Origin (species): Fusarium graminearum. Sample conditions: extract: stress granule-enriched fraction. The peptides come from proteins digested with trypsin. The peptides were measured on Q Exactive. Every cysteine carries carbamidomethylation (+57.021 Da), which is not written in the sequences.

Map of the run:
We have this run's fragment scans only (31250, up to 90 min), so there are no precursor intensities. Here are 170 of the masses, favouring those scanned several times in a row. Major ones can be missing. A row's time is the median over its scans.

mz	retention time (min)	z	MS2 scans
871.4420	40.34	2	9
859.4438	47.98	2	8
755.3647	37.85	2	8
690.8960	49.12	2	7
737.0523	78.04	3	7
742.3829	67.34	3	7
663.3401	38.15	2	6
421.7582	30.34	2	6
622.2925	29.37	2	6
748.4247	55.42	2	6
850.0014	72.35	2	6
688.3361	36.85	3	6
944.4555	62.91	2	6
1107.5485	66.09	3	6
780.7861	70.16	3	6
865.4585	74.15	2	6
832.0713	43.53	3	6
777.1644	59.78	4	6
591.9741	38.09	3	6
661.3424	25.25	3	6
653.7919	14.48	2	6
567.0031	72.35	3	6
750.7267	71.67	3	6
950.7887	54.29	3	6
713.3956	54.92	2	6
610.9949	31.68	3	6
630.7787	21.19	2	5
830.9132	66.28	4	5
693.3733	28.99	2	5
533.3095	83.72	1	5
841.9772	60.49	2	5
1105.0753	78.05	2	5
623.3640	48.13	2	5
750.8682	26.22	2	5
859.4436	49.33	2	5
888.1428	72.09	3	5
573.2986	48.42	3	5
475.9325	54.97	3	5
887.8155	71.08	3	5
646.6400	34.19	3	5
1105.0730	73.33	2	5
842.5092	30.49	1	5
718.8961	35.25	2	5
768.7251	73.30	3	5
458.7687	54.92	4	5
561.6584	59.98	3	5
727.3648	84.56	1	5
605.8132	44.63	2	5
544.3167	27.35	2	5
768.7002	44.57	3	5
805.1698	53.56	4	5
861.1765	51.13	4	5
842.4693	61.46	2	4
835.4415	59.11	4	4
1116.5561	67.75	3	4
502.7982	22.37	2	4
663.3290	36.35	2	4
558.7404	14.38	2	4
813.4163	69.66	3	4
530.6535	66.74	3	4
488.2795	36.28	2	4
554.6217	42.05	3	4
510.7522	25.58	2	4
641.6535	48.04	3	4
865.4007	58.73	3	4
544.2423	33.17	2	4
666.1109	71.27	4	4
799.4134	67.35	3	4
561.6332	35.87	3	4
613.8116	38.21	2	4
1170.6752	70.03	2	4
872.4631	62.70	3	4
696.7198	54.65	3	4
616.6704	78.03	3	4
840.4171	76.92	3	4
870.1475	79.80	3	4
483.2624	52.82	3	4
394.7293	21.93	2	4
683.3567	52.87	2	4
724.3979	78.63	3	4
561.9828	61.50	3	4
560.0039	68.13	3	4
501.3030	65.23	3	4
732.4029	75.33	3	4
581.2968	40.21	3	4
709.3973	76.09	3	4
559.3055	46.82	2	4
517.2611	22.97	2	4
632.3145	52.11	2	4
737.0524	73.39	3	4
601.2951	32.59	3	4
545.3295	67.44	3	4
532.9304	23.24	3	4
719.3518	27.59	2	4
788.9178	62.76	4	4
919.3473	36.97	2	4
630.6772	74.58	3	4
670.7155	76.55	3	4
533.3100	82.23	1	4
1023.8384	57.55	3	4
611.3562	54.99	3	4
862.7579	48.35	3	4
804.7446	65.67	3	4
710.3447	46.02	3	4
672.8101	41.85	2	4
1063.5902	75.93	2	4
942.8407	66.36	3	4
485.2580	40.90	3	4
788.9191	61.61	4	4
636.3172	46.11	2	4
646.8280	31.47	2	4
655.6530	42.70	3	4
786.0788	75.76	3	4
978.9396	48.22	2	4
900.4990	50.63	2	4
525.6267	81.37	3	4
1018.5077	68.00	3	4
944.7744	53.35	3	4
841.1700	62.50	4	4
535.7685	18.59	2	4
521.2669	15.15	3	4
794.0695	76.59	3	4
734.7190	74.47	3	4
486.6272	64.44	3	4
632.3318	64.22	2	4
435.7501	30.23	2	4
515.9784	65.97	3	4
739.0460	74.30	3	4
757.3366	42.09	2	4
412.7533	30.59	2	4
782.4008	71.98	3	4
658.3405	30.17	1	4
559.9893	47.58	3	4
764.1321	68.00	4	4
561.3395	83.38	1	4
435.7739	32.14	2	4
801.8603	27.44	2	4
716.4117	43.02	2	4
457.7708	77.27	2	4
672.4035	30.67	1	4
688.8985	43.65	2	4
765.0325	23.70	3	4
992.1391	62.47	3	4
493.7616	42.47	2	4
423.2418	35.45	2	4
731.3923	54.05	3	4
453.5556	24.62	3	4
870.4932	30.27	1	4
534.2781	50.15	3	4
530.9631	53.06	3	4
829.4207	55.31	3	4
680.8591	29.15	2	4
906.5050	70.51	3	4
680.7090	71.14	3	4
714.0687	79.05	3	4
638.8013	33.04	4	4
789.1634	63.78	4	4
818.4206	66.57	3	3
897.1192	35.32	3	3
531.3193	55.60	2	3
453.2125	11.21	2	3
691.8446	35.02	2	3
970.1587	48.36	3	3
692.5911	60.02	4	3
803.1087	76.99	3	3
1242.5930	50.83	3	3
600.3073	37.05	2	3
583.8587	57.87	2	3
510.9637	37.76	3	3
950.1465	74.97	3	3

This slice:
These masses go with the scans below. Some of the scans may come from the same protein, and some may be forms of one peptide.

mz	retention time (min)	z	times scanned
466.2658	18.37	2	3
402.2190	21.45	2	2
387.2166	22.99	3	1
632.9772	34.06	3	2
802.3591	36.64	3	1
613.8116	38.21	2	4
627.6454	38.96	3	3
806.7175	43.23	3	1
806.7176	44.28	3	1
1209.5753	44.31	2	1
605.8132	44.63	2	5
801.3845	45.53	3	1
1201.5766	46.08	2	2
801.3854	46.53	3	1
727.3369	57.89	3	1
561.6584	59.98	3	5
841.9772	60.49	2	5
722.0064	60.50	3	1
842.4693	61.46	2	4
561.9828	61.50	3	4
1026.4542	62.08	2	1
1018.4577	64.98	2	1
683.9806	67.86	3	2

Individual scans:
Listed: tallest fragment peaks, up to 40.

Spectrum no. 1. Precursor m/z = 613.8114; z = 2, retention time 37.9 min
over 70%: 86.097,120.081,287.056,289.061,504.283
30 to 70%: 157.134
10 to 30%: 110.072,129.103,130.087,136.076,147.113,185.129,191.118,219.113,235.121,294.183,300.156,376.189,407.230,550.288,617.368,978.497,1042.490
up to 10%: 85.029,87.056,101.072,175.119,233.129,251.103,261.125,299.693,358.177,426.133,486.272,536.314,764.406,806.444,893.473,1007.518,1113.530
Interpreted peaks:
86.097 → imm(L/I)
504.283 → y4
157.134 → a2
129.103 → y1-H2O
185.129 → b2
147.113 → y1
136.076 → imm(Y)
407.230 → y3
978.497 → y8-CH4SO
1042.490 → y8
130.087 → y1-NH3
617.368 → y5
300.156 → b3
426.133 → int(DYM[Oxidation])
1113.530 → y9
261.125 → int(PY)
233.129 → int(PY-CO)
764.406 → y6
486.272 → y4-H2O
358.177 → int(PPY)
Best hit: LADYM[Oxidation]LPPYK (99%)
Source protein: quinol--cytochrome-c reductase (FUG_LOCUS145488, A0A4E9DXK9, Gibberella zeae)

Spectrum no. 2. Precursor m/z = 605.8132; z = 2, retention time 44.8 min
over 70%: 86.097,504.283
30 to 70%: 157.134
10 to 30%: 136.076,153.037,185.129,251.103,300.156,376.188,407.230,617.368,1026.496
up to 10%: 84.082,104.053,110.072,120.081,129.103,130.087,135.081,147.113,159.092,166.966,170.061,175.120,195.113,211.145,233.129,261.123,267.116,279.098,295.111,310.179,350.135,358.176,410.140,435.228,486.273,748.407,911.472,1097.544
Relative to scan 1, the neutral mass is about 16.00 Da lighter. Shared peaks include that scan's b2, b3, y1, y3, y4 and y5. Moved by the same mass: scan 1's y6 to 748.407, y8 to 1026.496, y9 to 1097.544.
Interpreted peaks:
504.283 → y4
86.097 → imm(L/I)
157.134 → a2
185.129 → b2
300.156 → b3
136.076 → imm(Y)
407.230 → y3
617.368 → y5
251.103 → int(DY-CO)
1026.496 → y8
279.098 → int(DY)
410.140 → int(DYM)
147.113 → y1
486.273 → y4-H2O
748.407 → y6
350.135 → int(ADY)
129.103 → y1-H2O
911.472 → y7
84.082 → imm(K-NH3)
1097.544 → y9
358.176 → int(PPY)
310.179 → y2
295.111 → int(YM)
261.123 → int(PY)
267.116 → int(YM-CO)
233.129 → int(PY-CO)
104.053 → imm(M)
130.087 → y1-NH3
211.145 → int(LP)
195.113 → int(PP)
Best hit: LADYMLPPYK (99%)
Source protein: quinol--cytochrome-c reductase (FUG_LOCUS145488, A0A4E9DXK9, Gibberella zeae)

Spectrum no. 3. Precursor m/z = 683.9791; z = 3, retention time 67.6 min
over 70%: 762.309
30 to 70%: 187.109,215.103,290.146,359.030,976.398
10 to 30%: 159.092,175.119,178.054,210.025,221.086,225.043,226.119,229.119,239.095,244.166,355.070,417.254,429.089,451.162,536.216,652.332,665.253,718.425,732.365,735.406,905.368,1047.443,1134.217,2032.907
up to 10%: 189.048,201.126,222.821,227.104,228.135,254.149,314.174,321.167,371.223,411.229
Interpreted peaks:
762.309 → y6
187.109 → a2
976.398 → y8
290.146 → y2
215.103 → b2
159.092 → imm(W)
175.119 → y1
905.368 → y7
1047.443 → y9
665.253 → y5
229.119 → int(VE)
536.216 → y4
314.174 → b3
227.104 → int(PE)
201.126 → int(VE-CO)
228.135 → int(LN)
Best hit: DVVEFLNWAAE[Methyl]PEMDDR (90%)
Source protein: quinol--cytochrome-c reductase (FUG_LOCUS145488, A0A4E9DXK9, Gibberella zeae)

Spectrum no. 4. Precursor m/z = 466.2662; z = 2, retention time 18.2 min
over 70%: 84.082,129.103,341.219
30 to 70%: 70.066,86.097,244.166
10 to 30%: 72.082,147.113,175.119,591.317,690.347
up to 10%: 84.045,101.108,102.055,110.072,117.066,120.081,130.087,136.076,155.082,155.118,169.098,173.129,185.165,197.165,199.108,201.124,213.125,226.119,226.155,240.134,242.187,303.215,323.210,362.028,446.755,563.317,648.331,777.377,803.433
Interpreted peaks:
341.219 → y3
84.082 → imm(K-NH3)
129.103 → y1-H2O
70.066 → imm(P)
244.166 → y2
86.097 → imm(L/I)
591.317 → b5
147.113 → y1
690.347 → y6
101.108 → a1
130.087 → y1-NH3
226.155 → y2-H2O
323.210 → y3-H2O
563.317 → a5
242.187 → b2
136.076 → imm(Y)
803.433 → y7
Best hit: KIAYDPPK (99%)
Source protein: quinol--cytochrome-c reductase (FUG_LOCUS145488, A0A4E9DXK9, Gibberella zeae)

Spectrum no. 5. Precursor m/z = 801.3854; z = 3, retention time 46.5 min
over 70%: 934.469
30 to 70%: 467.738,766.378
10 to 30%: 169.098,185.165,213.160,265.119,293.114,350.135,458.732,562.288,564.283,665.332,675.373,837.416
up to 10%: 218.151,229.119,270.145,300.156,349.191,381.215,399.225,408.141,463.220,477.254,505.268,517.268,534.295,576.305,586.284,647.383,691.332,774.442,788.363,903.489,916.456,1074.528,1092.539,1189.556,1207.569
Interpreted peaks:
934.469 → y9
766.378 → y7
467.738 → y9(2+)
837.416 → y8
185.165 → a2
293.114 → int(YE)
213.160 → b2
675.373 → b6
564.283 → y5
665.332 → y6
458.732 → y9-H2O(2+)
350.135 → int(YEG)
562.288 → b5
265.119 → int(YE-CO)
169.098 → int(PA)
774.442 → b7
463.220 → int(LYEG)
903.489 → b8
399.225 → int(EGLV)
408.141 → int(YED)
349.191 → y3
229.119 → int(VE)
1092.539 → y11
647.383 → a6
534.295 → a5
586.284 → int(PATTSQ)
1207.569 → y12
916.456 → y9-H2O
1074.528 → y11-H2O
477.254 → y4
300.156 → int(EGL)
1189.556 → y12-H2O
270.145 → int(TPA)
218.151 → y2
505.268 → b4
Best hit: VLYEGLVEYEDGTPATTSQMAK (99%)
Source protein: quinol--cytochrome-c reductase (FUG_LOCUS145488, A0A4E9DXK9, Gibberella zeae)

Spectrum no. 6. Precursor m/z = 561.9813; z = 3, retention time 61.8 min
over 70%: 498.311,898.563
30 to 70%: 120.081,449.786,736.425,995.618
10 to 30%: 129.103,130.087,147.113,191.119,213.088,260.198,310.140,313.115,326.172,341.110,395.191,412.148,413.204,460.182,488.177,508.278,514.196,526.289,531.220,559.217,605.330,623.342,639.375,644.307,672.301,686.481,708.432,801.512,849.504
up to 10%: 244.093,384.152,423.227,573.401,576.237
Interpreted peaks:
898.563 → y8
498.311 → y9(2+)
995.618 → y9
449.786 → y8(2+)
120.081 → imm(F)
623.342 → int(PPDLSL)
639.375 → int(PDLSLI)
526.289 → int(PDLSL)
559.217 → b6-NH3
147.113 → y1
686.481 → y6
260.198 → y2
801.512 → y7
326.172 → int(PDL)
129.103 → y1-H2O
488.177 → b5-NH3
130.087 → y1-NH3
213.088 → int(PD)
191.119 → a2
310.140 → int(PPD)
413.204 → int(PDLS)
672.301 → b7-NH3
573.401 → y5
244.093 → int(N[Deamidated]GA)
576.237 → b6
423.227 → int(LPPD)
Best hit: FANN[Deamidated]GALPPDLSLIIK (65%); FAN[Deamidated]NGALPPDLSLIIK (25%)
Positional isomers that this scan does not fully resolve.
Source protein: quinol--cytochrome-c reductase (FUG_LOCUS145488, A0A4E9DXK9, Gibberella zeae)

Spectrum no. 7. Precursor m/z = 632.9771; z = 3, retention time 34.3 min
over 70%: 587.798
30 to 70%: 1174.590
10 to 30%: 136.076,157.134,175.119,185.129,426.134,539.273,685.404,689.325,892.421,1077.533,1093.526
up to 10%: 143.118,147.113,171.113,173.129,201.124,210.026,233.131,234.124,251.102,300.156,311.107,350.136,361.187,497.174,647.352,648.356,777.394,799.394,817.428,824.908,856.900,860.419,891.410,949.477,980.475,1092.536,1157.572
Against scan 1, this peptide measures about 670.30 Da heavier. Shared peaks include that scan's b2 and b3. Moved by the same mass: scan 1's y1 to 817.428 (y7 here), y3 to 1077.533 (y9 here), y4 to 1174.590 (y10 here).
Interpreted peaks:
587.798 → y10(2+)
1174.590 → y10
892.421 → y15(2+)
1077.533 → y9
157.134 → a2
539.273 → y9(2+)
426.134 → int(DYM[Oxidation])
689.325 → y6
175.119 → y1
136.076 → imm(Y)
185.129 → b2
980.475 → y8
860.419 → y15-CH4SO(2+)
824.908 → y14-CH4SO(2+)
856.900 → y14(2+)
300.156 → b3
799.394 → y13(2+)
311.107 → int(YM[Oxidation])
497.174 → int(ADYM[Oxidation])
817.428 → y7
350.136 → int(ADY)
1157.572 → y10-NH3
Best hit: LADYM[Oxidation]LPPYKNEEAAR (99%)
Source protein: quinol--cytochrome-c reductase (FUG_LOCUS145488, A0A4E9DXK9, Gibberella zeae)

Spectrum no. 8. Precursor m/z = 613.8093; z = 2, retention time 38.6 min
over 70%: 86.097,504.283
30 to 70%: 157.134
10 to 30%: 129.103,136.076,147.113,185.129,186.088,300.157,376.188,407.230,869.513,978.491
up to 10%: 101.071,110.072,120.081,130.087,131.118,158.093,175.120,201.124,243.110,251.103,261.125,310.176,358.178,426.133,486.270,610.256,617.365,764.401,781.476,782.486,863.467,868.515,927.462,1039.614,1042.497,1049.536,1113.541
Same precursor as scan 1. The peaks in common include that scan's b3, y1, y3, y4, y5, y6, y8 and y9.
Interpreted peaks:
86.097 → imm(L/I)
504.283 → y4
157.134 → a2
136.076 → imm(Y)
185.129 → b2
147.113 → y1
129.103 → y1-H2O
407.230 → y3
978.491 → y8-CH4SO
300.157 → b3
617.365 → y5
1042.497 → y8
130.087 → y1-NH3
426.133 → int(DYM[Oxidation])
1113.541 → y9
486.270 → y4-H2O
764.401 → y6
358.178 → int(M[Oxidation]LP)
927.462 → y7
863.467 → y7-CH4SO
1049.536 → y9-CH4SO
610.256 → b5
310.176 → y2
261.125 → int(M[Oxidation]L)
Best hit: LADYM[Oxidation]LPPYK (99%)
Source protein: quinol--cytochrome-c reductase (FUG_LOCUS145488, A0A4E9DXK9, Gibberella zeae)

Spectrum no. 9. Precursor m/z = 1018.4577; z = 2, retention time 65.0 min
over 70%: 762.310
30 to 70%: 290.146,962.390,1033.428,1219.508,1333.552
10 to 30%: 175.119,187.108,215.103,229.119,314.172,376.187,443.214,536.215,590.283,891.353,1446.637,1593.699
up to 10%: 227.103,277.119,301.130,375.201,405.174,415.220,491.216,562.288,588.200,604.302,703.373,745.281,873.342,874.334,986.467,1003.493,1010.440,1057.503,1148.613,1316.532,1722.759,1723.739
Against scan 3, this peptide measures about 14.01 Da lighter. Shared peaks include scan 3's b2, b3, y1, y2, y4 and y6. Moved by the same mass: that scan's y7 to 891.353, y8 to 962.390, y9 to 1033.428.
Interpreted peaks:
762.310 → y6
1033.428 → y9
962.390 → y8
1333.552 → y11
290.146 → y2
1219.508 → y10
215.103 → b2
443.214 → b4
891.353 → y7
175.119 → y1
314.172 → b3
1446.637 → y12
187.108 → a2
229.119 → int(VE)
590.283 → b5
376.187 → int(VEF)
536.215 → y4
1593.699 → y13
1316.532 → y11-NH3
703.373 → b6
1722.759 → y14
1003.493 → b8
745.281 → y6-NH3
873.342 → y7-H2O
405.174 → y3
277.119 → int(EF)
562.288 → a5
227.103 → int(EP)
1057.503 → b9-NH3
986.467 → b8-NH3
375.201 → int(FLN)
301.130 → int(NW)
415.220 → a4
874.334 → y7-NH3
588.200 → int(PEMDD)
Best hit: DVVEFLNWAAEPEMDDR (99%)
Source protein: quinol--cytochrome-c reductase (FUG_LOCUS145488, A0A4E9DXK9, Gibberella zeae)

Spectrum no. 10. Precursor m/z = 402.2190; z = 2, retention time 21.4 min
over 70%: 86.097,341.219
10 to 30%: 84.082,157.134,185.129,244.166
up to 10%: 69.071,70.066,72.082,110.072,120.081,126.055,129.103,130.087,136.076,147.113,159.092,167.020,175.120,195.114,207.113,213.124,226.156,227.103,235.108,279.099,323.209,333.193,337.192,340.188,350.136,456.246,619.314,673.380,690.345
Relative to scan 4, this peptide measures about 128.09 Da lighter. Recurring here: scan 4's y1, y2, y3 and y6.
Interpreted peaks:
86.097 → imm(L/I)
341.219 → y3
157.134 → a2
84.082 → imm(K-NH3)
244.166 → y2
185.129 → b2
70.066 → imm(P)
136.076 → imm(Y)
147.113 → y1
129.103 → y1-H2O
323.209 → y3-H2O
690.345 → y6
130.087 → y1-NH3
226.156 → y2-H2O
279.099 → int(YD)
619.314 → y5
195.114 → int(PP)
456.246 → y4
350.136 → int(AYD)
207.113 → int(AY-CO)
235.108 → int(AY)
Best hit: IAYDPPK (99%)
Source protein: quinol--cytochrome-c reductase (FUG_LOCUS145488, A0A4E9DXK9, Gibberella zeae)

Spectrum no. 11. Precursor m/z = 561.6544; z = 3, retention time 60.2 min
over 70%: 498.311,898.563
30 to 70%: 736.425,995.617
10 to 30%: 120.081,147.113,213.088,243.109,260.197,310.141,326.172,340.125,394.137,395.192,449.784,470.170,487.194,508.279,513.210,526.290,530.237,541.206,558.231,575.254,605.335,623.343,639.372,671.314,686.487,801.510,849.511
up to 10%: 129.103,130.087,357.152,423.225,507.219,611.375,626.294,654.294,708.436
Interpreted peaks:
498.311 → y9(2+)
898.563 → y8
995.617 → y9
449.784 → y8(2+)
558.231 → b6-NH3
623.343 → int(PPDLSL)
120.081 → imm(F)
526.290 → int(PDLSL)
639.372 → int(PDLSLI)
671.314 → b7-NH3
147.113 → y1
686.487 → y6
801.510 → y7
260.197 → y2
326.172 → int(PDL)
487.194 → b5-NH3
310.141 → int(PPD)
575.254 → b6
213.088 → int(PD)
243.109 → int(NGA)
130.087 → y1-NH3
357.152 → int(ANNG)
129.103 → y1-H2O
423.225 → int(LPPD)
Best hit: FANNGALPPDLSLIIK (90%)
Source protein: quinol--cytochrome-c reductase (FUG_LOCUS145488, A0A4E9DXK9, Gibberella zeae)

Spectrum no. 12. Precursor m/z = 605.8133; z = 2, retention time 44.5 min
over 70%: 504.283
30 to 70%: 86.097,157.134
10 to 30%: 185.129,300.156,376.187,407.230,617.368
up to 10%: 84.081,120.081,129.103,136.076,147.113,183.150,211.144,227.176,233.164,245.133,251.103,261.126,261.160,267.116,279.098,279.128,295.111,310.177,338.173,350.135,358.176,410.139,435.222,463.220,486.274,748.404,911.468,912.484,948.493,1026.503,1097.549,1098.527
Same precursor as scan 2 and at about the same time. The peaks in common include that scan's y1, y2, y3, y4, y5, y6, y7 and y8.
Interpreted peaks:
504.283 → y4
86.097 → imm(L/I)
157.134 → a2
300.156 → b3
185.129 → b2
407.230 → y3
617.368 → y5
136.076 → imm(Y)
251.103 → int(DY-CO)
279.098 → int(DY)
1026.503 → y8
350.135 → int(ADY)
486.274 → y4-H2O
147.113 → y1
410.139 → int(DYM)
748.404 → y6
295.111 → int(YM)
911.468 → y7
358.176 → int(PPY)
435.222 → a4
310.177 → y2
463.220 → b4
211.144 → int(LP)
183.150 → int(LP-CO)
261.126 → int(PY)
84.081 → imm(K-NH3)
129.103 → y1-H2O
245.133 → int(ML)
267.116 → int(YM-CO)
Best hit: LADYMLPPYK (99%)
Source protein: quinol--cytochrome-c reductase (FUG_LOCUS145488, A0A4E9DXK9, Gibberella zeae)

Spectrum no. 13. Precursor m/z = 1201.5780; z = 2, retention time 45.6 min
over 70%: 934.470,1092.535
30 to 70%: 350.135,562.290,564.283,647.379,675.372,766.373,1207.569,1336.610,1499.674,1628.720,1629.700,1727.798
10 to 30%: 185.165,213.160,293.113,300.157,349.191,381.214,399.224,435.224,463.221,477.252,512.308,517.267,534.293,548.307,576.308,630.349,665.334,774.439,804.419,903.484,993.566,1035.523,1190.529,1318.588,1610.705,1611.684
The same neutral mass as scan 5, in a different charge state. Shared peaks include that scan's y3, y4, y5, y6, y7, y9, y11 and y12.
Interpreted peaks:
934.470 → y9
1092.535 → y11
1628.720 → y15
1207.569 → y12
1336.610 → y13
1499.674 → y14
675.372 → b6
564.283 → y5
1727.798 → y16
350.135 → int(YEG)
766.373 → y7
562.290 → b5
647.379 → a6
213.160 → b2
293.113 → int(YE)
665.334 → y6
1035.523 → y10
463.221 → int(LYEG)
1610.705 → y15-H2O
399.224 → int(EGLV)
534.293 → a5
185.165 → a2
300.157 → int(EGL)
774.439 → b7
1611.684 → y15-NH3
1318.588 → y13-H2O
477.252 → y4
1190.529 → y12-NH3
903.484 → b8
349.191 → y3
Best hit: VLYEGLVEYEDGTPATTSQMAK (99%)
Source protein: quinol--cytochrome-c reductase (FUG_LOCUS145488, A0A4E9DXK9, Gibberella zeae)

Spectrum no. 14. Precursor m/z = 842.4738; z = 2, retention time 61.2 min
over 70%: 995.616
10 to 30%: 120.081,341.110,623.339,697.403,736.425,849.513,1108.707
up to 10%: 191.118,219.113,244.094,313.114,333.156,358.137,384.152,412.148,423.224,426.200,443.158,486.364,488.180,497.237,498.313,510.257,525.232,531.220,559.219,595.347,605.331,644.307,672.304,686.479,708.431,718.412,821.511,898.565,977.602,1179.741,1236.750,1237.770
Compared with scan 11, this peptide measures about 0.99 Da heavier. Shared peaks include scan 11's y6, y8, y9 and y9(2+).
Interpreted peaks:
995.616 → y9
120.081 → imm(F)
623.339 → int(PPDLSL)
1108.707 → y10
219.113 → b2
898.565 → y8
423.224 → int(LPPD)
559.219 → b6-NH3
686.479 → y6
191.118 → a2
1236.750 → y12
977.602 → y9-H2O
672.304 → b7-NH3
333.156 → b3
510.257 → int(PPDLS)
358.137 → int(ANN[Deamidated]G)
488.180 → b5-NH3
498.313 → y9(2+)
244.094 → int(N[Deamidated]GA)
1179.741 → y11
486.364 → y4
Best hit: FANN[Deamidated]GALPPDLSLIIK (85%)
Source protein: quinol--cytochrome-c reductase (FUG_LOCUS145488, A0A4E9DXK9, Gibberella zeae)

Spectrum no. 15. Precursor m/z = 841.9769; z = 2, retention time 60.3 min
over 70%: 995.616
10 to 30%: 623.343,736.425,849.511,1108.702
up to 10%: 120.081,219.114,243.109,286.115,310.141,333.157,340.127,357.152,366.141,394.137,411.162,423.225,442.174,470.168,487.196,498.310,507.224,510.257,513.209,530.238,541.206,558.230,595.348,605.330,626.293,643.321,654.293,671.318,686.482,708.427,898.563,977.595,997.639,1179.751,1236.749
The same neutral mass as scan 11, in a different charge state and at about the same time. Shared peaks include scan 11's y6, y8, y9 and y9(2+).
Interpreted peaks:
995.616 → y9
1108.702 → y10
623.343 → int(PPDLSL)
487.196 → b5-NH3
120.081 → imm(F)
671.318 → b7-NH3
898.563 → y8
423.225 → int(LPPD)
558.230 → b6-NH3
1236.749 → y12
977.595 → y9-H2O
357.152 → int(ANNG)
286.115 → int(NNG)
310.141 → int(PPD)
243.109 → int(NGA)
219.114 → b2
1179.751 → y11
686.482 → y6
498.310 → y9(2+)
333.157 → b3
510.257 → int(PPDLS)
Best hit: FANNGALPPDLSLIIK (99%)
Source protein: quinol--cytochrome-c reductase (FUG_LOCUS145488, A0A4E9DXK9, Gibberella zeae)

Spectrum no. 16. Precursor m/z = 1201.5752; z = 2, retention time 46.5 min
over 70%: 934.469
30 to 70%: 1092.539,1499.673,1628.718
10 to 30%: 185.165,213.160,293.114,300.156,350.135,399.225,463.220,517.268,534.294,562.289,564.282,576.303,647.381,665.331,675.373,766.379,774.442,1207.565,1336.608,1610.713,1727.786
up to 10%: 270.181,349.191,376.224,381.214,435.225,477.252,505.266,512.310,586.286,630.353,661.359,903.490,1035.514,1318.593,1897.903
Same neutral mass as scan 5, in a different charge state and at about the same time. Shared peaks include scan 5's y3, y4, y5, y6, y7, y9, y11 and y12.
Interpreted peaks:
934.469 → y9
1628.718 → y15
1092.539 → y11
1499.673 → y14
675.373 → b6
1336.608 → y13
1207.565 → y12
1727.786 → y16
564.282 → y5
766.379 → y7
562.289 → b5
350.135 → int(YEG)
213.160 → b2
665.331 → y6
463.220 → int(LYEG)
293.114 → int(YE)
647.381 → a6
399.225 → int(EGLV)
1610.713 → y15-H2O
534.294 → a5
185.165 → a2
774.442 → b7
300.156 → int(EGL)
1035.514 → y10
270.181 → int(GLV)
349.191 → y3
376.224 → b3
586.286 → int(PATTSQ)
1318.593 → y13-H2O
1897.903 → y18
477.252 → y4
903.490 → b8
505.266 → b4
Best hit: VLYEGLVEYEDGTPATTSQMAK (99%)
Source protein: quinol--cytochrome-c reductase (FUG_LOCUS145488, A0A4E9DXK9, Gibberella zeae)

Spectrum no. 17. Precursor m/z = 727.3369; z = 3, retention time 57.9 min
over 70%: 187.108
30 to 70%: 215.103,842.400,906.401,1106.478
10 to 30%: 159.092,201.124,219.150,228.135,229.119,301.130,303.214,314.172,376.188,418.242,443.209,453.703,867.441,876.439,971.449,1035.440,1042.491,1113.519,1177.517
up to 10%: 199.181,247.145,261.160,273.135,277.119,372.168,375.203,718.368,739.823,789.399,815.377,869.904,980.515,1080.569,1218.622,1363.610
Relative to scan 9, this peptide measures about 144.09 Da heavier. Shared peaks include scan 9's b2, b3 and b4. Moved by the same mass: that scan's y6 to 906.401 (y7 here), y7 to 1035.440 (y8 here), y8 to 1106.478 (y9 here), y9 to 1177.517 (y10 here), y10 to 1363.610 (y11 here).
Interpreted peaks:
187.108 → a2
215.103 → b2
906.401 → y7
1106.478 → y9
842.400 → y7-CH4SO
1177.517 → y10
229.119 → int(VE)
1113.519 → y10-CH4SO
1035.440 → y8
453.703 → y7(2+)
303.214 → y2
201.124 → int(VE-CO)
418.242 → y3
301.130 → int(NW)
376.188 → int(VEF)
314.172 → b3
159.092 → imm(W)
971.449 → y8-CH4SO
228.135 → int(LN)
443.209 → b4
273.135 → int(NW-CO)
1363.610 → y11
375.203 → int(FLN)
277.119 → int(EF)
372.168 → int(NWA)
261.160 → int(FL)
Best hit: DVVEFLNWAAEPEM[Oxidation]DDRK (99%)
Source protein: quinol--cytochrome-c reductase (FUG_LOCUS145488, A0A4E9DXK9, Gibberella zeae)

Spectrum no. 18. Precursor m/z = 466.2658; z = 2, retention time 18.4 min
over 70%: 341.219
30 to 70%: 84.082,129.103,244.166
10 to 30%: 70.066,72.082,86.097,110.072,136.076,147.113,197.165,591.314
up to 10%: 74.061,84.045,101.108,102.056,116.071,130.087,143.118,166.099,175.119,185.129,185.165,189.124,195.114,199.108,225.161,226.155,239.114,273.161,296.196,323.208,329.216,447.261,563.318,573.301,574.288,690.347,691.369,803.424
Same precursor as scan 4 and at about the same time. Recurring here: that scan's b5, y1, y2, y3, y6 and y7.
Interpreted peaks:
341.219 → y3
84.082 → imm(K-NH3)
129.103 → y1-H2O
244.166 → y2
70.066 → imm(P)
86.097 → imm(L/I)
591.314 → b5
136.076 → imm(Y)
147.113 → y1
690.347 → y6
130.087 → y1-NH3
101.108 → a1
226.155 → y2-H2O
323.208 → y3-H2O
563.318 → a5
574.288 → b5-NH3
803.424 → y7
195.114 → int(PP)
185.129 → int(IA)
225.161 → b2-NH3
296.196 → b3-NH3
573.301 → b5-H2O
Best hit: KIAYDPPK (99%)
Source protein: quinol--cytochrome-c reductase (FUG_LOCUS145488, A0A4E9DXK9, Gibberella zeae)

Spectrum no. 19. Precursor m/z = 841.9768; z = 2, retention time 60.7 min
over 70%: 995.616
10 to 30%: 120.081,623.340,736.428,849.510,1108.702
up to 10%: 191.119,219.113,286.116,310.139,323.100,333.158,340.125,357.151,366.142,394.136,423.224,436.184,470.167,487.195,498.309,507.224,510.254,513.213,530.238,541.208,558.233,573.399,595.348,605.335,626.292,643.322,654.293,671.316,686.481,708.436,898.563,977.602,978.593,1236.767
The same precursor as scan 15 and at about the same time. Shared peaks include that scan's b2, b3, y6, y8, y9, y9(2+), y10 and y12.
Interpreted peaks:
995.616 → y9
1108.702 → y10
623.340 → int(PPDLSL)
120.081 → imm(F)
487.195 → b5-NH3
558.233 → b6-NH3
423.224 → int(LPPD)
898.563 → y8
219.113 → b2
510.254 → int(PPDLS)
357.151 → int(ANNG)
498.309 → y9(2+)
1236.767 → y12
671.316 → b7-NH3
686.481 → y6
191.119 → a2
333.158 → b3
310.139 → int(PPD)
977.602 → y9-H2O
573.399 → y5
286.116 → int(NNG)
978.593 → y9-NH3
Best hit: FANNGALPPDLSLIIK (99%)
Source protein: quinol--cytochrome-c reductase (FUG_LOCUS145488, A0A4E9DXK9, Gibberella zeae)

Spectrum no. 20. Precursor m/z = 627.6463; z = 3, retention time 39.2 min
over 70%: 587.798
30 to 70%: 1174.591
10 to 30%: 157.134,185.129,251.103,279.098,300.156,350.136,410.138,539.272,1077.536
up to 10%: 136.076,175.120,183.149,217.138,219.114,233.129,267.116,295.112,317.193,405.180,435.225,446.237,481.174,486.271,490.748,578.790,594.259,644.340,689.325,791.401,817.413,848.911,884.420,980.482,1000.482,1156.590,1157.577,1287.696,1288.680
Compared with scan 7, the neutral mass is about 15.99 Da lighter. Recurring here: that scan's y1, y6, y7, y8, y9, y9(2+), y10 and y10(2+). Shifted by that mass, divided by the ion's charge: that scan's y13(2+) to 791.401, y14(2+) to 848.911, y15(2+) to 884.420.
Interpreted peaks:
587.798 → y10(2+)
1174.591 → y10
1077.536 → y9
279.098 → int(DY)
539.272 → y9(2+)
157.134 → a2
410.138 → int(DYM)
185.129 → b2
350.136 → int(ADY)
251.103 → int(DY-CO)
300.156 → b3
136.076 → imm(Y)
817.413 → y7
689.325 → y6
980.482 → y8
1157.577 → y10-NH3
791.401 → y13(2+)
848.911 → y14(2+)
644.340 → y11(2+)
267.116 → int(YM-CO)
317.193 → y3
175.120 → y1
295.112 → int(YM)
446.237 → y4
481.174 → int(ADYM)
1156.590 → y10-H2O
486.271 → int(PPYK)
884.420 → y15(2+)
578.790 → y10-H2O(2+)
594.259 → b5
490.748 → y8(2+)
Best hit: LADYMLPPYKNEEAAR (99%)
Source protein: quinol--cytochrome-c reductase (FUG_LOCUS145488, A0A4E9DXK9, Gibberella zeae)

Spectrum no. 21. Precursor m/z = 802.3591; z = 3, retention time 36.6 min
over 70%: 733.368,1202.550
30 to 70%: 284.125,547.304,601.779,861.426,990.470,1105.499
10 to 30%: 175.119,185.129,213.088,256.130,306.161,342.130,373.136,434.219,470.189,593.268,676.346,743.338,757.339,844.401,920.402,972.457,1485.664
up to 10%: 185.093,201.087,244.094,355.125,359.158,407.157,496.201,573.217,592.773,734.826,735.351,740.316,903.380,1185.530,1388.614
Interpreted peaks:
733.368 → y6
1202.550 → y10
601.779 → y10(2+)
861.426 → y7
284.125 → int(PGE)
990.470 → y8
547.304 → y4
1105.499 → y9
743.338 → y13(2+)
213.088 → int(PD)
434.219 → y3
342.130 → int(EPD)
757.339 → b7
470.189 → int(PDEQ)
676.346 → y5
844.401 → y7-NH3
185.129 → b2
175.119 → y1
306.161 → y2
1485.664 → y13
920.402 → b8
373.136 → int(EEN)
972.457 → y8-H2O
593.268 → y10-NH3(2+)
1388.614 → y12
740.316 → b7-NH3
244.094 → int(EN)
185.093 → int(PD-CO)
903.380 → b8-NH3
1185.530 → y10-NH3
355.125 → int(EEN-H2O)
592.773 → y10-H2O(2+)
407.157 → int(NEY)
201.087 → int(AE)
734.826 → y13-NH3(2+)
Best hit: ALAEENEYPGEPDEQGEIQMR (99%)
Source protein: quinol--cytochrome-c reductase (FUG_LOCUS145488, A0A4E9DXK9, Gibberella zeae)

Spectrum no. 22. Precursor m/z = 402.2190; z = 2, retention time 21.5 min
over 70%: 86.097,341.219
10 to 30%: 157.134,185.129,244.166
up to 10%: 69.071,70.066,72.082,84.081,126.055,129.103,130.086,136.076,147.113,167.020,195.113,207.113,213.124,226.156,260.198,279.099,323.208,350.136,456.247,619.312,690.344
Same precursor as scan 10 and at about the same time. Shared peaks include that scan's b2, y1, y2, y3, y4, y5 and y6.
Interpreted peaks:
86.097 → imm(L/I)
341.219 → y3
157.134 → a2
244.166 → y2
185.129 → b2
147.113 → y1
70.066 → imm(P)
136.076 → imm(Y)
690.344 → y6
323.208 → y3-H2O
129.103 → y1-H2O
84.081 → imm(K-NH3)
226.156 → y2-H2O
279.099 → int(YD)
130.086 → y1-NH3
350.136 → int(AYD)
195.113 → int(PP)
619.312 → y5
456.247 → y4
Best hit: IAYDPPK (99%)
Source protein: quinol--cytochrome-c reductase (FUG_LOCUS145488, A0A4E9DXK9, Gibberella zeae)

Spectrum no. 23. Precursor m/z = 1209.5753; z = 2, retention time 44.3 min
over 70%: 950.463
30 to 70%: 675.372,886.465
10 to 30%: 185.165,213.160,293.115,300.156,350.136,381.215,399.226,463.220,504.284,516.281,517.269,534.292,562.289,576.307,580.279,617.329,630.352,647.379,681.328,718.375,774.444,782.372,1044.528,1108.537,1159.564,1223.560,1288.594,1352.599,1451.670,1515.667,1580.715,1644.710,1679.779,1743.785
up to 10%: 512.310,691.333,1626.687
Against scan 13, this peptide measures about 15.99 Da heavier. Shared peaks include that scan's b2, b5, b6 and b7. Shifted by that mass: scan 13's y5 to 580.279, y6 to 681.328, y7 to 782.372, y9 to 950.463, y11 to 1108.537.
Interpreted peaks:
950.463 → y9
886.465 → y9-CH4SO
675.372 → b6
1515.667 → y14
1108.537 → y11
1644.710 → y15
1352.599 → y13
1223.560 → y12
350.136 → int(YEG)
562.289 → b5
580.279 → y5
1451.670 → y14-CH4SO
782.372 → y7
647.379 → a6
463.220 → int(LYEG)
1580.715 → y15-CH4SO
681.328 → y6
213.160 → b2
1044.528 → y11-CH4SO
1743.785 → y16
293.115 → int(YE)
399.226 → int(EGLV)
774.444 → b7
1159.564 → y12-CH4SO
534.292 → a5
185.165 → a2
718.375 → y7-CH4SO
516.281 → y5-CH4SO
1679.779 → y16-CH4SO
617.329 → y6-CH4SO
300.156 → int(EGL)
1626.687 → y15-H2O
Best hit: VLYEGLVEYEDGTPATTSQM[Oxidation]AK (99%)
Source protein: quinol--cytochrome-c reductase (FUG_LOCUS145488, A0A4E9DXK9, Gibberella zeae)

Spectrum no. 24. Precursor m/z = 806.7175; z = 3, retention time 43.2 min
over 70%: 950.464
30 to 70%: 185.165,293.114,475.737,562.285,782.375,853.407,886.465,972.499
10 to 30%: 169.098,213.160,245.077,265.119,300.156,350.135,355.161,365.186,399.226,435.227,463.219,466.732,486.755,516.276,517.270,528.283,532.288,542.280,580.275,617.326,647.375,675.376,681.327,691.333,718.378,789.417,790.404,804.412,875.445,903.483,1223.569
Same neutral mass as scan 23, at another charge. The peaks in common include that scan's b2, b5, b6, y5, y6, y7, y9 and y12.
Interpreted peaks:
950.464 → y9
886.465 → y9-CH4SO
782.375 → y7
475.737 → y9(2+)
562.285 → b5
293.114 → int(YE)
185.165 → a2
853.407 → y8
681.327 → y6
789.417 → y8-CH4SO
718.378 → y7-CH4SO
466.732 → y9-H2O(2+)
580.275 → y5
169.098 → int(PA)
213.160 → b2
675.376 → b6
265.119 → int(YE-CO)
350.135 → int(YEG)
903.483 → b8
1223.569 → y12
365.186 → y3
300.156 → int(EGL)
245.077 → int(ED)
647.375 → a6
463.219 → int(LYEG)
516.276 → y5-CH4SO
399.226 → int(EGLV)
617.326 → y6-CH4SO
Best hit: VLYEGLVEYEDGTPATTSQM[Oxidation]AK (99%)
Source protein: quinol--cytochrome-c reductase (FUG_LOCUS145488, A0A4E9DXK9, Gibberella zeae)

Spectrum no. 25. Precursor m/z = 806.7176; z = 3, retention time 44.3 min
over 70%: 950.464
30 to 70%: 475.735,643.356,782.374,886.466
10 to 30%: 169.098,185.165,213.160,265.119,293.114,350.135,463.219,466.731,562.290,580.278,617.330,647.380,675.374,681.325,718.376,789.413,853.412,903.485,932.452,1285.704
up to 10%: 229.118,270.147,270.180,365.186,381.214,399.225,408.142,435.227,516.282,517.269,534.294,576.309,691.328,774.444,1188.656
Same precursor as scan 24. Recurring here: that scan's b8, y3, y5, y6, y7, y8, y9 and y9(2+).
Interpreted peaks:
950.464 → y9
886.466 → y9-CH4SO
475.735 → y9(2+)
782.374 → y7
185.165 → a2
853.412 → y8
681.325 → y6
718.376 → y7-CH4SO
466.731 → y9-H2O(2+)
675.374 → b6
213.160 → b2
293.114 → int(YE)
580.278 → y5
169.098 → int(PA)
562.290 → b5
350.135 → int(YEG)
789.413 → y8-CH4SO
265.119 → int(YE-CO)
903.485 → b8
617.330 → y6-CH4SO
463.219 → int(LYEG)
932.452 → y9-H2O
647.380 → a6
774.444 → b7
516.282 → y5-CH4SO
399.225 → int(EGLV)
365.186 → y3
534.294 → a5
408.142 → int(YED)
229.118 → int(VE)
270.180 → int(GLV)
270.147 → int(TPA)
Best hit: VLYEGLVEYEDGTPATTSQM[Oxidation]AK (99%)
Source protein: quinol--cytochrome-c reductase (FUG_LOCUS145488, A0A4E9DXK9, Gibberella zeae)

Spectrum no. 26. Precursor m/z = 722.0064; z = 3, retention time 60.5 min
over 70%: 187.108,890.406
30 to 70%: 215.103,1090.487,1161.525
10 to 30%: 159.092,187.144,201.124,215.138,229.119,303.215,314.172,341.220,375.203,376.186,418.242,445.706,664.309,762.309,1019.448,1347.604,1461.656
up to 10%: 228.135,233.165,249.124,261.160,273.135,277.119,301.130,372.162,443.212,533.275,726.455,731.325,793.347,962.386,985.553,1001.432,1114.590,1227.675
Relative to scan 17, the neutral mass is about 15.99 Da lighter. Shared peaks include scan 17's b2, b3, b4, y2 and y3. Moved by the same mass, divided by the ion's charge: that scan's y7 to 890.406, y7(2+) to 445.706, y8 to 1019.448, y9 to 1090.487, y10 to 1161.525.
Interpreted peaks:
187.108 → a2
890.406 → y7
215.103 → b2
1090.487 → y9
1161.525 → y10
1019.448 → y8
229.119 → int(VE)
1347.604 → y11
303.215 → y2
418.242 → y3
314.172 → b3
445.706 → y7(2+)
1461.656 → y12
201.124 → int(VE-CO)
376.186 → int(VEF)
159.092 → imm(W)
375.203 → int(FLN)
664.309 → y5
301.130 → int(NW)
443.212 → b4
273.135 → int(NW-CO)
277.119 → int(EF)
233.165 → int(FL-CO)
261.160 → int(FL)
793.347 → y6
731.325 → y12(2+)
533.275 → y4
249.124 → int(EF-CO)
228.135 → int(LN)
1001.432 → y8-H2O
Best hit: DVVEFLNWAAEPEMDDRK (99%)
Source protein: quinol--cytochrome-c reductase (FUG_LOCUS145488, A0A4E9DXK9, Gibberella zeae)

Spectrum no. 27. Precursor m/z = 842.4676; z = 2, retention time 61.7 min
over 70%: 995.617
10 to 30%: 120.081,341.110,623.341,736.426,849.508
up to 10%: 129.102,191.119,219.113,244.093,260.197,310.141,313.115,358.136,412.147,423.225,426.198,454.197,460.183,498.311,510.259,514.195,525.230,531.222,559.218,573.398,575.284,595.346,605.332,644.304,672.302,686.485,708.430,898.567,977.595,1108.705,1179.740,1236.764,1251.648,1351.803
Same precursor as scan 14. Recurring here: scan 14's b2, y6, y8, y9, y9(2+), y10, y11 and y12.
Interpreted peaks:
995.617 → y9
120.081 → imm(F)
623.341 → int(PPDLSL)
1108.705 → y10
219.113 → b2
423.225 → int(LPPD)
898.567 → y8
191.119 → a2
559.218 → b6-NH3
358.136 → int(ANN[Deamidated]G)
510.259 → int(PPDLS)
977.595 → y9-H2O
1351.803 → y13
686.485 → y6
129.102 → y1-H2O
1236.764 → y12
498.311 → y9(2+)
244.093 → int(N[Deamidated]GA)
573.398 → y5
1179.740 → y11
260.197 → y2
310.141 → int(PPD)
672.302 → b7-NH3
Best hit: FANN[Deamidated]GALPPDLSLIIK (95%)
Source protein: quinol--cytochrome-c reductase (FUG_LOCUS145488, A0A4E9DXK9, Gibberella zeae)

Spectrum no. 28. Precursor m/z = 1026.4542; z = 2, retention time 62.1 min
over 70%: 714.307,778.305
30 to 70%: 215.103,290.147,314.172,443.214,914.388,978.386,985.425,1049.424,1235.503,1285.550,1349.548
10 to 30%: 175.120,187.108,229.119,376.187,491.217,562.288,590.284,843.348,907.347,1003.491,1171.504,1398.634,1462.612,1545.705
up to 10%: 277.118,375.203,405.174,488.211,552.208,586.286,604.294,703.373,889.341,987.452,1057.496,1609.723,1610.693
Against scan 9, this peptide measures about 15.99 Da heavier. Recurring here: scan 9's b3, b4, b5, b6, b8, y1, y2 and y3. Moved by the same mass: that scan's y4 to 552.208, y6 to 778.305, y7 to 907.347, y8 to 978.386, y9 to 1049.424.
Interpreted peaks:
778.305 → y6
714.307 → y6-CH4SO
1049.424 → y9
985.425 → y9-CH4SO
978.386 → y8
443.214 → b4
215.103 → b2
914.388 → y8-CH4SO
290.147 → y2
1349.548 → y11
1285.550 → y11-CH4SO
314.172 → b3
1235.503 → y10
1171.504 → y10-CH4SO
907.347 → y7
229.119 → int(VE)
590.284 → b5
187.108 → a2
175.120 → y1
376.187 → int(VEF)
1398.634 → y12-CH4SO
843.348 → y7-CH4SO
1003.491 → b8
1545.705 → y13-CH4SO
562.288 → a5
703.373 → b6
1057.496 → b9-NH3
488.211 → y4-CH4SO
552.208 → y4
405.174 → y3
277.118 → int(EF)
375.203 → int(FLN)
889.341 → y7-H2O
Best hit: DVVEFLNWAAEPEM[Oxidation]DDR (99%)
Source protein: quinol--cytochrome-c reductase (FUG_LOCUS145488, A0A4E9DXK9, Gibberella zeae)

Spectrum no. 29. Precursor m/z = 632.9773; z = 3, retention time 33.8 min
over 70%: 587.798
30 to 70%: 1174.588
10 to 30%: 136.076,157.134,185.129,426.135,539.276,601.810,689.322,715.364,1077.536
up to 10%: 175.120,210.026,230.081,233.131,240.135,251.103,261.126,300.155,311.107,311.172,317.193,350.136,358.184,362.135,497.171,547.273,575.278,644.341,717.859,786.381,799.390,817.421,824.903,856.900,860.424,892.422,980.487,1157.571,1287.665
Same precursor as scan 7 and at about the same time. Shared peaks include that scan's y8, y9, y9(2+), y10, y10(2+), y13(2+), y14(2+) and y15(2+).
Interpreted peaks:
587.798 → y10(2+)
1174.588 → y10
1077.536 → y9
157.134 → a2
426.135 → int(DYM[Oxidation])
539.276 → y9(2+)
689.322 → y6
136.076 → imm(Y)
185.129 → b2
175.120 → y1
817.421 → y7
856.900 → y14(2+)
824.903 → y14-CH4SO(2+)
892.422 → y15(2+)
799.390 → y13(2+)
300.155 → b3
350.136 → int(ADY)
497.171 → int(ADYM[Oxidation])
644.341 → y11(2+)
233.131 → int(M[Oxidation]L-CO)
358.184 → int(M[Oxidation]LP)
1287.665 → y11
860.424 → y15-CH4SO(2+)
311.107 → int(YM[Oxidation])
980.487 → y8
575.278 → y5
261.126 → int(M[Oxidation]L)
1157.571 → y10-NH3
717.859 → y12(2+)
317.193 → y3
Best hit: LADYM[Oxidation]LPPYKNEEAAR (99%)
Source protein: quinol--cytochrome-c reductase (FUG_LOCUS145488, A0A4E9DXK9, Gibberella zeae)

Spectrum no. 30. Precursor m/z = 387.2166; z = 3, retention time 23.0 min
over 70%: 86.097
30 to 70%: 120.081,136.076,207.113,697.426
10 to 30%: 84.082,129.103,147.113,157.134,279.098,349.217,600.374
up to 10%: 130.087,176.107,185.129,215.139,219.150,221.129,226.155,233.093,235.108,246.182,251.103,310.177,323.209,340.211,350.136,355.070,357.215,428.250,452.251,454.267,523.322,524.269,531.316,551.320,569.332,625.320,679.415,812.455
Compared with scan 10, this peptide measures about 356.20 Da heavier. Shared peaks include scan 10's b2 and y1. Moved by the same mass: that scan's y2 to 600.374 (y5 here), y3 to 697.426 (y6 here), y4 to 812.455 (y7 here).
Interpreted peaks:
86.097 → imm(L/I)
697.426 → y6
136.076 → imm(Y)
207.113 → int(AY-CO)
349.217 → y6(2+)
600.374 → y5
157.134 → a2
147.113 → y1
129.103 → y1-H2O
84.082 → imm(K-NH3)
279.098 → int(YD)
235.108 → int(AY)
246.182 → y2
185.129 → b2
452.251 → int(PPKE)
130.087 → y1-NH3
251.103 → int(YD-CO)
551.320 → int(PPKEV)
350.136 → int(AYD)
679.415 → y6-H2O
454.267 → int(PKEV)
340.211 → y6-H2O(2+)
226.155 → int(PK)
812.455 → y7
323.209 → int(PPK)
357.215 → y3-H2O
Best hit: IAYDPPKEVK (99%)
Source protein: quinol--cytochrome-c reductase (FUG_LOCUS145488, A0A4E9DXK9, Gibberella zeae)

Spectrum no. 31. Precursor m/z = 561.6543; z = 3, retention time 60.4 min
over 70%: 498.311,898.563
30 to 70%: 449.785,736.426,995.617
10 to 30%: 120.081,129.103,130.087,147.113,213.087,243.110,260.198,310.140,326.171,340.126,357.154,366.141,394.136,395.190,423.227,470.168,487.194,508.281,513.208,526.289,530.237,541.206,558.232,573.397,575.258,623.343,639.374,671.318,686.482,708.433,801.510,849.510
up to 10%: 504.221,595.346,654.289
Same precursor as scan 11 and at about the same time. Recurring here: scan 11's y1, y2, y6, y7, y8, y8(2+), y9 and y9(2+).
Interpreted peaks:
498.311 → y9(2+)
898.563 → y8
995.617 → y9
449.785 → y8(2+)
623.343 → int(PPDLSL)
639.374 → int(PDLSLI)
526.289 → int(PDLSL)
120.081 → imm(F)
558.232 → b6-NH3
801.510 → y7
147.113 → y1
671.318 → b7-NH3
686.482 → y6
260.198 → y2
326.171 → int(PDL)
213.087 → int(PD)
575.258 → b6
310.140 → int(PPD)
487.194 → b5-NH3
129.103 → y1-H2O
130.087 → y1-NH3
423.227 → int(LPPD)
243.110 → int(NGA)
357.154 → int(ANNG)
573.397 → y5
504.221 → b5
Best hit: FANNGALPPDLSLIIK (99%)
Source protein: quinol--cytochrome-c reductase (FUG_LOCUS145488, A0A4E9DXK9, Gibberella zeae)

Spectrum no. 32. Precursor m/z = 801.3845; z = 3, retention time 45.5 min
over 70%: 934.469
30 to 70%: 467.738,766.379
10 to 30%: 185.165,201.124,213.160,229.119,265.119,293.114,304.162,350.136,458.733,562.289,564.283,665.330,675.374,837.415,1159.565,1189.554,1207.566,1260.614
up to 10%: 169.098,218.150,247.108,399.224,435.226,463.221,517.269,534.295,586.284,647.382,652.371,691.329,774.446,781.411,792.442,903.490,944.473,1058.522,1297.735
Same precursor as scan 5. Shared peaks include scan 5's y2, y5, y6, y7, y8, y9, y9(2+) and y12.
Interpreted peaks:
934.469 → y9
766.379 → y7
467.738 → y9(2+)
837.415 → y8
229.119 → int(VE)
201.124 → y2-NH3
185.165 → a2
293.114 → int(YE)
213.160 → b2
665.330 → y6
675.374 → b6
1207.566 → y12
350.136 → int(YEG)
564.283 → y5
265.119 → int(YE-CO)
458.733 → y9-H2O(2+)
562.289 → b5
1189.554 → y12-H2O
169.098 → int(PA)
399.224 → int(EGLV)
903.490 → b8
774.446 → b7
647.382 → a6
586.284 → int(PATTSQ)
463.221 → int(LYEG)
218.150 → y2
534.295 → a5
Best hit: VLYEGLVEYEDGTPATTSQMAK (99%)
Source protein: quinol--cytochrome-c reductase (FUG_LOCUS145488, A0A4E9DXK9, Gibberella zeae)

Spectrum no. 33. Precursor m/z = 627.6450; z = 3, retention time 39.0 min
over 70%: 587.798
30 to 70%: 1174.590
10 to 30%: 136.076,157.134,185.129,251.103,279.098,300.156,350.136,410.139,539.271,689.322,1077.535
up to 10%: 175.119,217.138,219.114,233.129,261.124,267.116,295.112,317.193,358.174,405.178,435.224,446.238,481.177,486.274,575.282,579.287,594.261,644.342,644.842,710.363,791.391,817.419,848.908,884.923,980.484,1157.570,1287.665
The same precursor as scan 20 and at about the same time. The peaks in common include that scan's y8, y9, y9(2+), y10, y10(2+), y11(2+), y13(2+) and y14(2+).
Interpreted peaks:
587.798 → y10(2+)
1174.590 → y10
1077.535 → y9
279.098 → int(DY)
539.271 → y9(2+)
157.134 → a2
185.129 → b2
300.156 → b3
410.139 → int(DYM)
251.103 → int(DY-CO)
136.076 → imm(Y)
350.136 → int(ADY)
689.322 → y6
817.419 → y7
980.484 → y8
295.112 → int(YM)
848.908 → y14(2+)
267.116 → int(YM-CO)
1157.570 → y10-NH3
175.119 → y1
317.193 → y3
644.842 → y11(2+) iso1
644.342 → y11(2+)
446.238 → y4
1287.665 → y11
486.274 → int(PPYK)
791.391 → y13(2+)
579.287 → y10-NH3(2+)
481.177 → int(ADYM)
594.261 → b5
575.282 → y5
233.129 → int(PY-CO)
261.124 → int(PY)
358.174 → int(PPY)
Best hit: LADYMLPPYKNEEAAR (99%)
Source protein: quinol--cytochrome-c reductase (FUG_LOCUS145488, A0A4E9DXK9, Gibberella zeae)

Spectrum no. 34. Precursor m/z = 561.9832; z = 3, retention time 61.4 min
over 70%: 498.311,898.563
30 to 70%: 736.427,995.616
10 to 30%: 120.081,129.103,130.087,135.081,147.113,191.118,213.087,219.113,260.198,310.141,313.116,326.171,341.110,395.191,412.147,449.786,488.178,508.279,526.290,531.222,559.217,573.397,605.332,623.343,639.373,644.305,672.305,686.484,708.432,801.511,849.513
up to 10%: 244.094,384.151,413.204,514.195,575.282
The same neutral mass as scan 14, in a different charge state and at about the same time. The peaks in common include scan 14's b2, y6, y8, y9 and y9(2+).
Interpreted peaks:
898.563 → y8
498.311 → y9(2+)
995.616 → y9
449.786 → y8(2+)
559.217 → b6-NH3
120.081 → imm(F)
623.343 → int(PPDLSL)
639.373 → int(PDLSLI)
147.113 → y1
526.290 → int(PDLSL)
801.511 → y7
686.484 → y6
260.198 → y2
488.178 → b5-NH3
326.171 → int(PDL)
310.141 → int(PPD)
213.087 → int(PD)
191.118 → a2
129.103 → y1-H2O
130.087 → y1-NH3
672.305 → b7-NH3
573.397 → y5
219.113 → b2
244.094 → int(N[Deamidated]GA)
413.204 → int(PDLS)
Best hit: FANN[Deamidated]GALPPDLSLIIK (65%); FAN[Deamidated]NGALPPDLSLIIK (30%)
Positional isomers that this scan does not fully resolve.
Source protein: quinol--cytochrome-c reductase (FUG_LOCUS145488, A0A4E9DXK9, Gibberella zeae)

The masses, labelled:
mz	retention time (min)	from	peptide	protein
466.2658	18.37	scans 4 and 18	KIAYDPPK	quinol--cytochrome-c reductase (A0A4E9DXK9)
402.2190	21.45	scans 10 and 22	IAYDPPK	quinol--cytochrome-c reductase (A0A4E9DXK9)
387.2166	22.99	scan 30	IAYDPPKEVK	quinol--cytochrome-c reductase (A0A4E9DXK9)
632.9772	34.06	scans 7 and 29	LADYM[Oxidation]LPPYKNEEAAR	quinol--cytochrome-c reductase (A0A4E9DXK9)
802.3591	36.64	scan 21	ALAEENEYPGEPDEQGEIQMR	quinol--cytochrome-c reductase (A0A4E9DXK9)
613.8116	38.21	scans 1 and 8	LADYM[Oxidation]LPPYK	quinol--cytochrome-c reductase (A0A4E9DXK9)
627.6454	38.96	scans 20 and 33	LADYMLPPYKNEEAAR	quinol--cytochrome-c reductase (A0A4E9DXK9)
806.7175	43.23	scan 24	VLYEGLVEYEDGTPATTSQM[Oxidation]AK	quinol--cytochrome-c reductase (A0A4E9DXK9)
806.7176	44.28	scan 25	VLYEGLVEYEDGTPATTSQM[Oxidation]AK	quinol--cytochrome-c reductase (A0A4E9DXK9)
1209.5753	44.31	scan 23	VLYEGLVEYEDGTPATTSQM[Oxidation]AK	quinol--cytochrome-c reductase (A0A4E9DXK9)
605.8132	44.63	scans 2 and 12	LADYMLPPYK	quinol--cytochrome-c reductase (A0A4E9DXK9)
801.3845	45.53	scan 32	VLYEGLVEYEDGTPATTSQMAK	quinol--cytochrome-c reductase (A0A4E9DXK9)
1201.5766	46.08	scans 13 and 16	VLYEGLVEYEDGTPATTSQMAK	quinol--cytochrome-c reductase (A0A4E9DXK9)
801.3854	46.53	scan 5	VLYEGLVEYEDGTPATTSQMAK	quinol--cytochrome-c reductase (A0A4E9DXK9)
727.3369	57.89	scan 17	DVVEFLNWAAEPEM[Oxidation]DDRK	quinol--cytochrome-c reductase (A0A4E9DXK9)
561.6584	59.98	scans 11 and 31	FANNGALPPDLSLIIK	quinol--cytochrome-c reductase (A0A4E9DXK9)
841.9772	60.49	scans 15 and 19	FANNGALPPDLSLIIK	quinol--cytochrome-c reductase (A0A4E9DXK9)
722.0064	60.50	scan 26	DVVEFLNWAAEPEMDDRK	quinol--cytochrome-c reductase (A0A4E9DXK9)
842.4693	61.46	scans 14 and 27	FANN[Deamidated]GALPPDLSLIIK	quinol--cytochrome-c reductase (A0A4E9DXK9)
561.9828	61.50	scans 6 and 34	FANN[Deamidated]GALPPDLSLIIK (site uncertain)	quinol--cytochrome-c reductase (A0A4E9DXK9)
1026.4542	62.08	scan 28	DVVEFLNWAAEPEM[Oxidation]DDR	quinol--cytochrome-c reductase (A0A4E9DXK9)
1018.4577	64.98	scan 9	DVVEFLNWAAEPEMDDR	quinol--cytochrome-c reductase (A0A4E9DXK9)
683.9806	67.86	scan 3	DVVEFLNWAAE[Methyl]PEMDDR	quinol--cytochrome-c reductase (A0A4E9DXK9)

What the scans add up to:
- Scans 1, 2, 3, 4, 5, 6, 7, 8, 9, 10, 11, 12, 13, 14, 15, 16, 17, 18, 19, 20, 21, 22, 23, 24, 25, 26, 27, 28, 29, 30, 31, 32, 33 and 34: 10 peptides of quinol--cytochrome-c reductase (FUG_LOCUS145488, A0A4E9DXK9, Gibberella zeae). These scans cover residues 176-196, 200-231, 277-316 and 348-358 of its 361 residues.